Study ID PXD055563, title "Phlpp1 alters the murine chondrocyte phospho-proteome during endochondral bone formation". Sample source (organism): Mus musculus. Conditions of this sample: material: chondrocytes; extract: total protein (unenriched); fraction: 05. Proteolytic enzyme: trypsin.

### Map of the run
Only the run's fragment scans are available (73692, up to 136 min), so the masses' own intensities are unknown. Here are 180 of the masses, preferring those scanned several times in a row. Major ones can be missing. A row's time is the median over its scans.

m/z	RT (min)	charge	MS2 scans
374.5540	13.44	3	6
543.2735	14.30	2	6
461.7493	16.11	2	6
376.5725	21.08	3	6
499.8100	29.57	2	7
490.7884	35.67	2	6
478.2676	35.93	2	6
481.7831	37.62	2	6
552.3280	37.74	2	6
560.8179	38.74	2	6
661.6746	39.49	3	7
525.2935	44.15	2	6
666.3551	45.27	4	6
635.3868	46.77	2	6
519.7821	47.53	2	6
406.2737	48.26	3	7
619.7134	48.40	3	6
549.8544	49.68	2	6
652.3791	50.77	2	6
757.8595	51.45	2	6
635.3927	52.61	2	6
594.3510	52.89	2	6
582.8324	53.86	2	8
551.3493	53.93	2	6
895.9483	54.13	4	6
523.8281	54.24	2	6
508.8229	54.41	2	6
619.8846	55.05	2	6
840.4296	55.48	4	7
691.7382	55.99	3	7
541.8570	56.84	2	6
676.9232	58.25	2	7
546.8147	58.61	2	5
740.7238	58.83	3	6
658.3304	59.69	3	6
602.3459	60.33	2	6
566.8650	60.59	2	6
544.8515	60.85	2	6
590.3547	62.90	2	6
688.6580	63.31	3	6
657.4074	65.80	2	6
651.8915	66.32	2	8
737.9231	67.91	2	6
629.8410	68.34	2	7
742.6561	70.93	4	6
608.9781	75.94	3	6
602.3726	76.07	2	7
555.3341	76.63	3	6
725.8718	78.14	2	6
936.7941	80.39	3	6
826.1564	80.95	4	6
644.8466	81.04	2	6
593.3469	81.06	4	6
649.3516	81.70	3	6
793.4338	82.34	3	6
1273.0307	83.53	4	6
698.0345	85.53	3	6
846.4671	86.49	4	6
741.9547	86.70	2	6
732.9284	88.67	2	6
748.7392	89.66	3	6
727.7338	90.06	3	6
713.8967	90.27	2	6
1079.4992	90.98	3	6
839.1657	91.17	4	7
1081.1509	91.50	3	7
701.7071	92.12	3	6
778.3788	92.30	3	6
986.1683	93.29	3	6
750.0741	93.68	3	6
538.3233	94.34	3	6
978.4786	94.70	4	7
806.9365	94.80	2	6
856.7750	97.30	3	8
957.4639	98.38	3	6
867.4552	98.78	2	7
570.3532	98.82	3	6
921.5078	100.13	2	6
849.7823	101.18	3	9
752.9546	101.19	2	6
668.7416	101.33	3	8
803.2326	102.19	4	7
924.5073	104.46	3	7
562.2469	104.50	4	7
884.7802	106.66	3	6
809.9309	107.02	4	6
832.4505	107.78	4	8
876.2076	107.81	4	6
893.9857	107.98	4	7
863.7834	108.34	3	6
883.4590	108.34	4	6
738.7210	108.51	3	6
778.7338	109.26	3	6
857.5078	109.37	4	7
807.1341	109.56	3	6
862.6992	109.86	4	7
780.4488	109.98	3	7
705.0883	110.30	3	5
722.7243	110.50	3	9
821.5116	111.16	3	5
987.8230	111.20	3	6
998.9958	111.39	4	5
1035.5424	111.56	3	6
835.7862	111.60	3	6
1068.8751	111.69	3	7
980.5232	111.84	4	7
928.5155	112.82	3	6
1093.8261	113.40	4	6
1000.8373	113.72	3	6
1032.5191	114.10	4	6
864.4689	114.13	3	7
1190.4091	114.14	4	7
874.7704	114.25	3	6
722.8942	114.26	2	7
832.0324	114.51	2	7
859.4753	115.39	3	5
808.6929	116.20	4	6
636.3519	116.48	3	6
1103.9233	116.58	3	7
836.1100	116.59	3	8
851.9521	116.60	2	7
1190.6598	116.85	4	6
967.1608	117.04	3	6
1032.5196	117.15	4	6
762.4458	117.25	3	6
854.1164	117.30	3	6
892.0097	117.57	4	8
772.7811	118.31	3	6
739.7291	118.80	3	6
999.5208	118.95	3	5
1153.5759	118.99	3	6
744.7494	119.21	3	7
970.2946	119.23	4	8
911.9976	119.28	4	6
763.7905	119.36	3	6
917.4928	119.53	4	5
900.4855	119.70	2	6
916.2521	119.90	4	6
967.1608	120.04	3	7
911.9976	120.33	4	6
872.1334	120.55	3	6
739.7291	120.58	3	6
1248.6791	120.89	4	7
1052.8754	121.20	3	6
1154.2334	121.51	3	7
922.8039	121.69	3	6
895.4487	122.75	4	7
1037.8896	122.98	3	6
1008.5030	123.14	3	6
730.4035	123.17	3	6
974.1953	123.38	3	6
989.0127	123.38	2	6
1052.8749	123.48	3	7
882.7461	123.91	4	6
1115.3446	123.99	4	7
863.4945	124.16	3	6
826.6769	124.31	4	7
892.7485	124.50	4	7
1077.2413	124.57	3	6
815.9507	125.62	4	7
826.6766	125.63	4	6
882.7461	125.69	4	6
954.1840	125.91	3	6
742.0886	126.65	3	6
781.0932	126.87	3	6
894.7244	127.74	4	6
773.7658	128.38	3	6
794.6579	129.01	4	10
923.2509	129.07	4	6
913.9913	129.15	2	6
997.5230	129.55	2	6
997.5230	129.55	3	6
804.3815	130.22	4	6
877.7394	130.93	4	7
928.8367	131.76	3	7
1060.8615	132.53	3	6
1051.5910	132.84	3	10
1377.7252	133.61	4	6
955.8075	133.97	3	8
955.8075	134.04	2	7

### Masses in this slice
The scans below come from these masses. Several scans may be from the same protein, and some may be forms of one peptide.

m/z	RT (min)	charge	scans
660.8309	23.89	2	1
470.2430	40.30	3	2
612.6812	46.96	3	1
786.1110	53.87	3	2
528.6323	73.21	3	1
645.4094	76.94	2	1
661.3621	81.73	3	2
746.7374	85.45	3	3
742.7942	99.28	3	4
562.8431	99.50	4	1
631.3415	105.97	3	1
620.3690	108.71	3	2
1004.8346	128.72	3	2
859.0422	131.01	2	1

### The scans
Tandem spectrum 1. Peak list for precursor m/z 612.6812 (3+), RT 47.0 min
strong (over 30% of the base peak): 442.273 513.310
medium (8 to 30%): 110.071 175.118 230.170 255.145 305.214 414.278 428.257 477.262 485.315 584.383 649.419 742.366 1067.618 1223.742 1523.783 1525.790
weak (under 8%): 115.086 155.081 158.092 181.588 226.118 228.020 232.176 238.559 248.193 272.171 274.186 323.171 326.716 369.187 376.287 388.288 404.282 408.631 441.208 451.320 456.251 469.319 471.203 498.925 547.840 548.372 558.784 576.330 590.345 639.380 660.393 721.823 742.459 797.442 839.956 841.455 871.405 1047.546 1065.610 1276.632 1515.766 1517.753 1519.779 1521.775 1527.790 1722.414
Candidates:
  [TMTpro]-VK[TMTpro]EEPQMNPR, probability 0.90
Protein: Box C/D snoRNA protein 1 (Znhit6, Q3UFB2)
Ion assignments: 305.21 = whole tag | 175.12 = y(1) | 742.37 = y(6) | 255.15 = y(2)-NH3 | 660.39 = b(6)++ | 871.41 = y(7) | 369.19 = y(3)-NH3 | 404.28 = b(1) | 547.84 = b(4)++ | 272.17 = y(2) | 376.29 = a(1) | 158.09 = y(1)-NH3

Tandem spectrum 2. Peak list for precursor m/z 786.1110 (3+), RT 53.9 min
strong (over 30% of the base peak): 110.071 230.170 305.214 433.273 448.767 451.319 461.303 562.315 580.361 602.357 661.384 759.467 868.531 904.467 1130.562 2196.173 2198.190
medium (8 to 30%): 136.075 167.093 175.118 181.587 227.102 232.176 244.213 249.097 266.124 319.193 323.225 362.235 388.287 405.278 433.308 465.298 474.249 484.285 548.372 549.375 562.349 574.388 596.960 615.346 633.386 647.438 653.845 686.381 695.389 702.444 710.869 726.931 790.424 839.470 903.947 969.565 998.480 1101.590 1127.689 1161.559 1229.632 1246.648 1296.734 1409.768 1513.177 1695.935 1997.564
Candidates:
  [TMTpro]-QEVEGGPEVK[TMTpro]DEK[TMTpro], probability 0.99
Protein: Box C/D snoRNA protein 1 (Znhit6, Q3UFB2)
Ion assignments: 451.32 = y(1) | 305.21 = whole tag | 562.32 = b(2) | 580.36 = y(2) | 433.27 = b(1) | 904.47 = b(6) | 661.38 = b(3) | 1130.56 = b(8) | 790.42 = b(4) | 695.39 = y(3) | 562.35 = y(2)-H2O | 1229.63 = b(9) | 405.28 = a(1) | 433.31 = y(1)-H2O | 726.93 = y(7)++ | 1695.94 = y(10) | 633.39 = a(3) | 1127.69 = y(4) | 839.47 = y(10)-H2O++

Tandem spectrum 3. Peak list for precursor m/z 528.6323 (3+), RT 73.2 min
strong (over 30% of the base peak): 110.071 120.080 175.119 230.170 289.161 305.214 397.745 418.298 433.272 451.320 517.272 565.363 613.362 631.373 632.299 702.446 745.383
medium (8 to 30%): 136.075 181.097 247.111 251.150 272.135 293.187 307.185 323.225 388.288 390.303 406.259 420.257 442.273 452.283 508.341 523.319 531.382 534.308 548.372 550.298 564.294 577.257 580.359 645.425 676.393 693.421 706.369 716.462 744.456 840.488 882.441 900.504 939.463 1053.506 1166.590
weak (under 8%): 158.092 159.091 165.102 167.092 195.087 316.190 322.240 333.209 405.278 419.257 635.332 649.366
Candidates:
  [TMTpro]-IINGHLDLDNR, probability 0.99
Protein: E3 UFM1-protein ligase 1 (Ufl1, Q8CCJ3)
Ion assignments: 110.07 = H immonium | 289.16 = y(2) | 418.30 = b(1) | 702.45 = b(4) | 305.21 = whole tag | 745.38 = y(6) | 632.30 = y(5) | 517.27 = y(4) | 175.12 = y(1) | 531.38 = b(2) | 645.43 = b(3) | 390.30 = a(1) | 272.14 = y(2)-NH3 | 534.31 = b(7)++ | 1166.59 = y(10) | 1053.51 = y(9) | 939.46 = y(8) | 420.26 = b(5)++ | 882.44 = y(7) | 251.15 = internal HL | 195.09 = internal GH | 167.09 = internal GH-CO | 158.09 = y(1)-NH3

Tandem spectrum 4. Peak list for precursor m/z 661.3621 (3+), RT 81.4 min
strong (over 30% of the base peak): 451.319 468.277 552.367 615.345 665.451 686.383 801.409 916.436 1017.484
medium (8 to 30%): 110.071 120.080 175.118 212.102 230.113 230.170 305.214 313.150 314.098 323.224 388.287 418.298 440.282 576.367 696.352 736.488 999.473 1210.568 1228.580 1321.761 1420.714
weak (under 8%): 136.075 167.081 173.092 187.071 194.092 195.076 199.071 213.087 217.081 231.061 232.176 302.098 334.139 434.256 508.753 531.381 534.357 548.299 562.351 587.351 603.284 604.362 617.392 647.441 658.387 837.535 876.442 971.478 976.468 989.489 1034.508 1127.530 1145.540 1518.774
Candidates:
  [TMTpro]-YFADDTQTALTK[TMTpro], probability 0.99
Protein: E3 UFM1-protein ligase 1 (Ufl1, Q8CCJ3)
Ion assignments: 916.44 = b(5) | 552.37 = y(2) | 615.35 = b(2) | 451.32 = y(1) | 686.38 = b(3) | 468.28 = b(1) | 801.41 = b(4) | 665.45 = y(3) | 1017.48 = b(6) | 305.21 = whole tag | 736.49 = y(4) | 1228.58 = b(8)-H2O | 999.47 = b(6)-H2O | 212.10 = internal TQ-H2O | 440.28 = a(1) | 120.08 = F immonium | 230.11 = internal TQ | 587.35 = a(2) | 837.54 = y(5) | 1145.54 = b(7) | 1127.53 = b(7)-H2O | 199.07 = internal DT-H2O | 647.44 = y(3)-H2O | 302.10 = internal ADD | 231.06 = internal DD | 136.08 = Y immonium | 187.07 = internal AD | 217.08 = internal DT | 173.09 = internal TA | 334.14 = internal FAD | 989.49 = a(6) | 658.39 = a(3) | 534.36 = y(2)-H2O

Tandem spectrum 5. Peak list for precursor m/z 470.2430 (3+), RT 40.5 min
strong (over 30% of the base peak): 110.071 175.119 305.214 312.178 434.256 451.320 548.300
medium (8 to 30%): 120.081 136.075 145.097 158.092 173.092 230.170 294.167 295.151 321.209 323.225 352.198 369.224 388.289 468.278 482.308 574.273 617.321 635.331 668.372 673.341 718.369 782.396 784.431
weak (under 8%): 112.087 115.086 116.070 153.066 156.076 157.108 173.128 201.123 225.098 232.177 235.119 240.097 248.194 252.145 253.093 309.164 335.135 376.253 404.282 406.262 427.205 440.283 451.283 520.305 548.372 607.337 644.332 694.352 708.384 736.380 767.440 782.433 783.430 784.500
Candidates:
  [TMTpro]-ENSTVFDHR, probability 0.99
Protein: Box C/D snoRNA protein 1 (Znhit6, Q3UFB2)
Ion assignments: 312.18 = y(2) | 175.12 = y(1) | 110.07 = H immonium | 305.21 = whole tag | 434.26 = b(1) | 548.30 = b(2) | 120.08 = F immonium | 574.27 = y(4) | 617.32 = b(3)-H2O | 158.09 = y(1)-NH3 | 673.34 = y(5) | 635.33 = b(3) | 295.15 = y(2)-NH3 | 294.17 = y(2)-H2O | 718.37 = b(4)-H2O | 406.26 = a(1) | 607.34 = a(3) | 708.38 = a(4) | 736.38 = b(4) | 253.09 = internal DH | 112.09 = R-NH3 immonium | 520.31 = a(2) | 173.13 = internal TV-CO | 225.10 = internal DH-CO | 201.12 = internal TV | 427.21 = y(3) | 157.11 = y(1)-H2O

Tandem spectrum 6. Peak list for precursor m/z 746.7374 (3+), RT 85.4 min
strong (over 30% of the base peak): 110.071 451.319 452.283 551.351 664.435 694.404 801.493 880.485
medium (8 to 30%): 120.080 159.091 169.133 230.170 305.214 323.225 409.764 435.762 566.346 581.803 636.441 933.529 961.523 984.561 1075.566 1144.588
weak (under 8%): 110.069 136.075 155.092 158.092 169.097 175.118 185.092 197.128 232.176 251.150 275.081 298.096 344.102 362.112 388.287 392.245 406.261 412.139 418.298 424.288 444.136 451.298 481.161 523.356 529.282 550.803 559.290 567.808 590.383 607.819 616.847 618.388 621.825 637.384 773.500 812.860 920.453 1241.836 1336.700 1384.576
Candidates:
  [TMTpro]-FVIHC[Carbamidomethyl]NSPVWGADK[TMTpro], probability 0.99
Protein: Core histone macro-H2A.1 (Macroh2a1, Q9QZQ8)
Ion assignments: 664.44 = b(3) | 551.35 = b(2) | 110.07 = H immonium | 452.28 = b(1) | 451.32 = y(1) | 694.40 = y(4) | 801.49 = b(4) | 880.49 = y(5) | 305.21 = whole tag | 1144.59 = b(7)-H2O | 1075.57 = b(6) | 961.52 = b(5) | 169.13 = internal PV-CO | 566.35 = y(2) | 933.53 = a(5) | 159.09 = W immonium | 581.80 = b(7)++ | 120.08 = F immonium | 636.44 = a(3) | 773.50 = a(4) | 424.29 = a(1) | 298.10 = internal HC[Carbamidomethyl] | 523.36 = a(2) | 637.38 = y(3) | 529.28 = b(6)-H2O++ | 275.08 = internal C[Carbamidomethyl]N | 362.11 = internal C[Carbamidomethyl]NS | 197.13 = internal PV | 251.15 = internal IH | 344.10 = internal C[Carbamidomethyl]NS-H2O | 392.25 = b(4)-H2O++ | 412.14 = internal HC[Carbamidomethyl]N | 185.09 = internal SP

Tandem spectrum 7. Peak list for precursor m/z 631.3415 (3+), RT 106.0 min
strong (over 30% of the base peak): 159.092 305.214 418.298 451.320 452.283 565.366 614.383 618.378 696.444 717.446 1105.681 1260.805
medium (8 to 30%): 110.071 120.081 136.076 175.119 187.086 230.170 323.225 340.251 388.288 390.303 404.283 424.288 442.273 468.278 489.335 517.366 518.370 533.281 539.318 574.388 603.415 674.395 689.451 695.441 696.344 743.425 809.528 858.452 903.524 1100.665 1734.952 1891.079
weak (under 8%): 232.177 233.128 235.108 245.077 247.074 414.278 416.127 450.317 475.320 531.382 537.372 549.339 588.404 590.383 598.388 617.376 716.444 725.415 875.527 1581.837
Candidates:
  [TMTpro]-LAEVWMDEYK[TMTpro], probability 0.99
Protein: Polypeptide N-acetylgalactosaminyltransferase 3 (Galnt3, P70419)
Ion assignments: 717.45 = b(4) | 451.32 = y(1) | 618.38 = b(3) | 159.09 = W immonium | 614.38 = y(2) | 418.30 = b(1) | 305.21 = whole tag | 136.08 = Y immonium | 858.45 = y(4) | 489.34 = b(2) | 390.30 = a(1) | 903.52 = b(5) | 689.45 = a(4) | 743.43 = y(3) | 245.08 = internal DE | 590.38 = a(3) | 875.53 = a(5) | 247.07 = internal MD | 725.42 = y(3)-H2O

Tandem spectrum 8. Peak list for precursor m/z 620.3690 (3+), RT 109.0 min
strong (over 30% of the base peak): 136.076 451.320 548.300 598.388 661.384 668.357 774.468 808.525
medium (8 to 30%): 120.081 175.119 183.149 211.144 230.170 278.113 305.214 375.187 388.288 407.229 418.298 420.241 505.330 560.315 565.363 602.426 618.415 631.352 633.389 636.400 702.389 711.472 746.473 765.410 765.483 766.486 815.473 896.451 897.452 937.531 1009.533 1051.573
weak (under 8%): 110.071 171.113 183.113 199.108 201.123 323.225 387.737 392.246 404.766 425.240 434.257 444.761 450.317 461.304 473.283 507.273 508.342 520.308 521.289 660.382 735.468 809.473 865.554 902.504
Candidates:
  [TMTpro]-DQLLYNPLFK[TMTpro], probability 0.99
Protein: Polypeptide N-acetylgalactosaminyltransferase 3 (Galnt3, P70419)
Ion assignments: 661.38 = b(3) | 451.32 = y(1) | 598.39 = y(2) | 774.47 = b(4) | 548.30 = b(2) | 136.08 = Y immonium | 808.53 = y(4) | 305.21 = whole tag | 1051.57 = b(6) | 120.08 = F immonium | 183.15 = internal PL-CO | 937.53 = b(5) | 420.24 = b(1) | 711.47 = y(3) | 633.39 = a(3) | 278.11 = internal YN | 211.14 = internal PL | 746.47 = a(4) | 392.25 = a(1) | 520.31 = a(2) | 404.77 = y(4)++

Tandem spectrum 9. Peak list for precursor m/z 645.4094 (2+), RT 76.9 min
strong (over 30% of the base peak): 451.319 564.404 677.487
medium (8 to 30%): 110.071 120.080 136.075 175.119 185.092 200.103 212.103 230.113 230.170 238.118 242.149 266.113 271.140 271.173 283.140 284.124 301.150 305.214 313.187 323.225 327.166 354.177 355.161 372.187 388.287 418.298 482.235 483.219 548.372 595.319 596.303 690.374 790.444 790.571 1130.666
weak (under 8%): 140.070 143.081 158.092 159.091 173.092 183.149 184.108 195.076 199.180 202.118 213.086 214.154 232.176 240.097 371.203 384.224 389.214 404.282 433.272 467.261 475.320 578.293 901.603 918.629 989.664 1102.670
Candidates:
  QTAAQLILK[TMTpro], probability 0.99
Protein: Core histone macro-H2A.1 (Macroh2a1, Q9QZQ8)
Ion assignments: 451.32 = y(1) | 564.40 = y(2) | 677.49 = y(3) | 305.21 = whole tag | 790.57 = y(4) | 230.11 = b(2) | 355.16 = b(4)-NH3 | 212.10 = b(2)-H2O | 283.14 = b(3)-H2O | 200.10 = internal AQ | 482.24 = b(5)-H2O | 354.18 = b(4)-H2O | 271.14 = internal AAQ | 372.19 = b(4) | 284.12 = b(3)-NH3 | 483.22 = b(5)-NH3 | 313.19 = internal AQL | 301.15 = b(3) | 595.32 = b(6)-H2O | 242.15 = internal QL | 596.30 = b(6)-NH3 | 213.09 = b(2)-NH3 | 901.60 = y(5)-NH3 | 173.09 = internal TA | 202.12 = a(2) | 918.63 = y(5) | 143.08 = internal AA | 214.15 = internal QL-CO | 384.22 = internal AAQL | 989.66 = y(6)

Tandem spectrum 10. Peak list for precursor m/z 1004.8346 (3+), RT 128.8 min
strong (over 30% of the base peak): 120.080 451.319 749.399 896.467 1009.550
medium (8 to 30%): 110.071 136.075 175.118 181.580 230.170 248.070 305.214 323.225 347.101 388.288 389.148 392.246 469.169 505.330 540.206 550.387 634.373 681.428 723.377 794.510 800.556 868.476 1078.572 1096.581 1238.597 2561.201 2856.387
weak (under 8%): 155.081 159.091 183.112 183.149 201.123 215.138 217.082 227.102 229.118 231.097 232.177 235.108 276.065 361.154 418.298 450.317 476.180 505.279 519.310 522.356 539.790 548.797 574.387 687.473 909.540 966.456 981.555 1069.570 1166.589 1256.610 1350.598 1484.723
Candidates:
  [TMTpro]-SIEDFLSC[Carbamidomethyl]LDSATEAC[Carbamidomethyl]DIMVK[TMTpro], probability 0.99
Protein: E3 UFM1-protein ligase 1 (Ufl1, Q8CCJ3)
Ion assignments: 451.32 = y(1) | 749.40 = b(4) | 896.47 = b(5) | 1009.55 = b(6) | 120.08 = F immonium | 550.39 = y(2) | 681.43 = y(3) | 305.21 = whole tag | 1096.58 = b(7) | 634.37 = b(3) | 505.33 = b(2) | 392.25 = b(1) | 1078.57 = b(7)-H2O | 1238.60 = b(8)-H2O | 868.48 = a(5) | 347.10 = internal AC[Carbamidomethyl]D | 389.15 = internal C[Carbamidomethyl]LD | 794.51 = y(4) | 248.07 = internal SC[Carbamidomethyl] | 276.07 = internal C[Carbamidomethyl]D | 476.18 = internal SC[Carbamidomethyl]LD | 1484.72 = b(10) | 909.54 = y(5) | 201.12 = internal LS | 231.10 = internal TE | 981.56 = a(6) | 1069.57 = y(6) | 1256.61 = b(8) | 183.11 = internal LS-H2O | 229.12 = internal LD | 361.15 = internal LSC[Carbamidomethyl]

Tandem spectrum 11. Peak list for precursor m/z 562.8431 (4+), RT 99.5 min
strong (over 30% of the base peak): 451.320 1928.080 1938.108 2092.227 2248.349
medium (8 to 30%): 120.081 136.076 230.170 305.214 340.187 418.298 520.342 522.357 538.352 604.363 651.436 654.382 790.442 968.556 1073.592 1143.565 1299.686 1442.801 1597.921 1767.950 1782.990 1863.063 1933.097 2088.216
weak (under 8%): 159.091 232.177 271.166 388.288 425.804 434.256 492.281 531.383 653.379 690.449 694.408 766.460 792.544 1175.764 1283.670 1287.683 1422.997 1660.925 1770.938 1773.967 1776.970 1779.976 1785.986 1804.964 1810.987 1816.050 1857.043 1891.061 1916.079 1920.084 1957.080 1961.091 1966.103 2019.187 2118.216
Candidates:
  [TMTpro]-LK[TMTpro]VPEWVDTVK[TMTpro] + a sodium ion in place of a proton (+21.982 Da) (site open), probability 0.90
Protein: Small ribosomal subunit protein eS19 (Rps19, Q9CZX8)
Ion assignments: 2248.35 = precursor | 451.32 = y(1) | 1597.92 = b(8) | 1299.69 = y(8) | 418.30 = b(1) | 305.21 = whole tag | 1073.59 = y(6) | 651.44 = y(3) | 1175.76 = b(5) | 425.80 = b(2)++ | 159.09 = W immonium

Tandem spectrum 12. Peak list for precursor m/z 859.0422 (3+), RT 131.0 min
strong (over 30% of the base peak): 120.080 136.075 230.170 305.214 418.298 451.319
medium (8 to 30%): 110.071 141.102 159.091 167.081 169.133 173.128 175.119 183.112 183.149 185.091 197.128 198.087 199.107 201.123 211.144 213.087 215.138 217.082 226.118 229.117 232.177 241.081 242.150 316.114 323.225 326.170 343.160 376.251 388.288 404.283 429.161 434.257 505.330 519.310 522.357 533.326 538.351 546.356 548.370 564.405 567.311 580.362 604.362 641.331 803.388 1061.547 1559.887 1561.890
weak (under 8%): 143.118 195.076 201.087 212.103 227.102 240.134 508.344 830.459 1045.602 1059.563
Candidates: no peptide assigned

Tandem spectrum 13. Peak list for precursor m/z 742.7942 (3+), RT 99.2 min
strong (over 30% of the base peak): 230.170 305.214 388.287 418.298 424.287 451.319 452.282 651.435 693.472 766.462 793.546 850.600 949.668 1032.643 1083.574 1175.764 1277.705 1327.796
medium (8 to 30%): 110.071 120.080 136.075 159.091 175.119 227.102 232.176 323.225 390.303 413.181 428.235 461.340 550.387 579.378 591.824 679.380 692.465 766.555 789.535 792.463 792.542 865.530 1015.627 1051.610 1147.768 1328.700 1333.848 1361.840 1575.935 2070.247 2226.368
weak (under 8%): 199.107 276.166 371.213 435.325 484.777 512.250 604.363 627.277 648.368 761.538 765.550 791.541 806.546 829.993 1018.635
Against scan 11, the neutral mass is about 21.98 Da lighter. Shared peaks include that scan's b(1), b(5), y(1) and y(3). Moved by the same mass: scan 11's b(8) to 1575.94, y(6) to 1051.61, y(8) to 1277.71.
Candidates:
  [TMTpro]-LK[TMTpro]VPEWVDTVK[TMTpro], probability 0.99
Protein: Small ribosomal subunit protein eS19 (Rps19, Q9CZX8)
Ion assignments: 451.32 = y(1) | 305.21 = whole tag | 850.60 = b(2) | 949.67 = b(3) | 418.30 = b(1) | 766.46 = y(4) | 1175.76 = b(5) | 1277.71 = y(8) | 651.44 = y(3) | 865.53 = y(5) | 1361.84 = b(6) | 550.39 = y(2) | 1147.77 = a(5) | 579.38 = b(5)-H2O++ | 1575.94 = b(8) | 1333.85 = a(6) | 390.30 = a(1) | 413.18 = internal PEW | 159.09 = W immonium | 1051.61 = y(6) | 2226.37 = precursor | 829.99 = b(9)-H2O++ | 627.28 = internal PEWVD | 512.25 = internal VPEW

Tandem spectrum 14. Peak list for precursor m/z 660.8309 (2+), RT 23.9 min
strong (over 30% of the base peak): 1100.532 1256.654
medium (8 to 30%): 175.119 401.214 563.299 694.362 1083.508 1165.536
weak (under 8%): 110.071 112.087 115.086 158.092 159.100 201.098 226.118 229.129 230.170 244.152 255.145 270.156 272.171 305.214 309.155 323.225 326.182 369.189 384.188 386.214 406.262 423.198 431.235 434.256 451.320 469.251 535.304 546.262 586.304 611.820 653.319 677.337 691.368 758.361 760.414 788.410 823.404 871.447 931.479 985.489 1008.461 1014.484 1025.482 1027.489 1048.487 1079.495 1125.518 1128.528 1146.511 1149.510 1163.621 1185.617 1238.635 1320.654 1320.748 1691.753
Candidates:
  [TMTpro]-EEPQM[Oxidation]NPR, probability 0.99
Protein: Box C/D snoRNA protein 1 (Znhit6, Q3UFB2)
Ion assignments: 694.36 = y(6)-CH4SO | 563.30 = b(2) | 175.12 = y(1) | 255.15 = y(2)-NH3 | 1320.65 = precursor | 823.40 = y(7)-CH4SO | 272.17 = y(2) | 1128.53 = b(7)-H2O | 434.26 = b(1) | 369.19 = y(3)-NH3 | 788.41 = b(4) | 305.21 = whole tag | 386.21 = y(3) | 985.49 = b(6)-CH4SO | 760.41 = a(4) | 535.30 = a(2) | 871.45 = b(5)-CH4SO | 406.26 = a(1) | 158.09 = y(1)-NH3 | 758.36 = y(6) | 469.25 = y(4)-CH4SO | 112.09 = R-NH3 immonium

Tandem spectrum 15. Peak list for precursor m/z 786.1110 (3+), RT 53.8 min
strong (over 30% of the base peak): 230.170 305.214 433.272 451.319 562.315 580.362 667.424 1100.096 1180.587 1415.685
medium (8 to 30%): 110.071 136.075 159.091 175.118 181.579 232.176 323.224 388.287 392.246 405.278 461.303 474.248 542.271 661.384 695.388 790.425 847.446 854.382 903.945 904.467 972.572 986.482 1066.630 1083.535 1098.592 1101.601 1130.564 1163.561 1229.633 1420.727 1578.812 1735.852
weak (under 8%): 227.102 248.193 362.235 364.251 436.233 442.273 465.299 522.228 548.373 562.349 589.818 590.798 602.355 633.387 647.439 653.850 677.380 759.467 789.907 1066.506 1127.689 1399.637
The same precursor as scan 2 and at about the same time. Shared peaks include that scan's b(4), b(6), b(8), b(9), y(1), y(2), y(3) and y(4).
Candidates:
  [TMTpro]-QEVEGGPEVK[TMTpro]DEK[TMTpro], probability 0.99
Protein: Box C/D snoRNA protein 1 (Znhit6, Q3UFB2)
Ion assignments: 305.21 = whole tag | 451.32 = y(1) | 562.32 = b(2) | 433.27 = b(1) | 580.36 = y(2) | 904.47 = b(6) | 790.43 = b(4) | 661.38 = b(3) | 695.39 = y(3) | 1130.56 = b(8) | 405.28 = a(1) | 847.45 = b(5) | 1229.63 = b(9) | 1127.69 = y(4) | 562.35 = y(2)-H2O | 633.39 = a(3) | 677.38 = y(3)-H2O

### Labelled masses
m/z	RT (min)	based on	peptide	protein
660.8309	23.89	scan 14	[TMTpro]-EEPQM[Oxidation]NPR	Znhit6
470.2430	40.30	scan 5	[TMTpro]-ENSTVFDHR	Znhit6
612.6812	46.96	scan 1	[TMTpro]-VK[TMTpro]EEPQMNPR	Znhit6
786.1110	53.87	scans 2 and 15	[TMTpro]-QEVEGGPEVK[TMTpro]DEK[TMTpro]	Znhit6
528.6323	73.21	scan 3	[TMTpro]-IINGHLDLDNR	Ufl1
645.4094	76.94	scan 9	QTAAQLILK[TMTpro]	Macroh2a1
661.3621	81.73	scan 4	[TMTpro]-YFADDTQTALTK[TMTpro]	Ufl1
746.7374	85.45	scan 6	[TMTpro]-FVIHC[Carbamidomethyl]NSPVWGADK[TMTpro]	Macroh2a1
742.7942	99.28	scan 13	[TMTpro]-LK[TMTpro]VPEWVDTVK[TMTpro]	Rps19
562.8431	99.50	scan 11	[TMTpro]-LK[TMTpro]VPEWVDTVK[TMTpro] and a sodium ion in place of a proton (+21.982 Da), position not fixed by the fragments	Rps19
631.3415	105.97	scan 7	[TMTpro]-LAEVWMDEYK[TMTpro]	Galnt3
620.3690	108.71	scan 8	[TMTpro]-DQLLYNPLFK[TMTpro]	Galnt3
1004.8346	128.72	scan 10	[TMTpro]-SIEDFLSC[Carbamidomethyl]LDSATEAC[Carbamidomethyl]DIMVK[TMTpro]	Ufl1
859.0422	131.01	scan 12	unknown	-

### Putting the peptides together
- Scans 1, 2, 5, 14 and 15: 4 peptides of Box C/D snoRNA protein 1 (Znhit6, Q3UFB2). These scans cover residues 92-104, 190-199 and 323-331 of its 460 residues.
- Scans 3, 4 and 10: 3 peptides of E3 UFM1-protein ligase 1 (Ufl1, Q8CCJ3). These scans cover residues 164-174, 559-570 and 633-653 of its 793 residues.
- Scans 6 and 9: 2 peptides of Core histone macro-H2A.1 (Macroh2a1, Q9QZQ8). These scans cover residues 269-282 and 321-329 of its 369 residues.
- Scans 7 and 8: 2 peptides of Polypeptide N-acetylgalactosaminyltransferase 3 (Galnt3, P70419). These scans cover residues 439-448 and 594-603 of its 633 residues.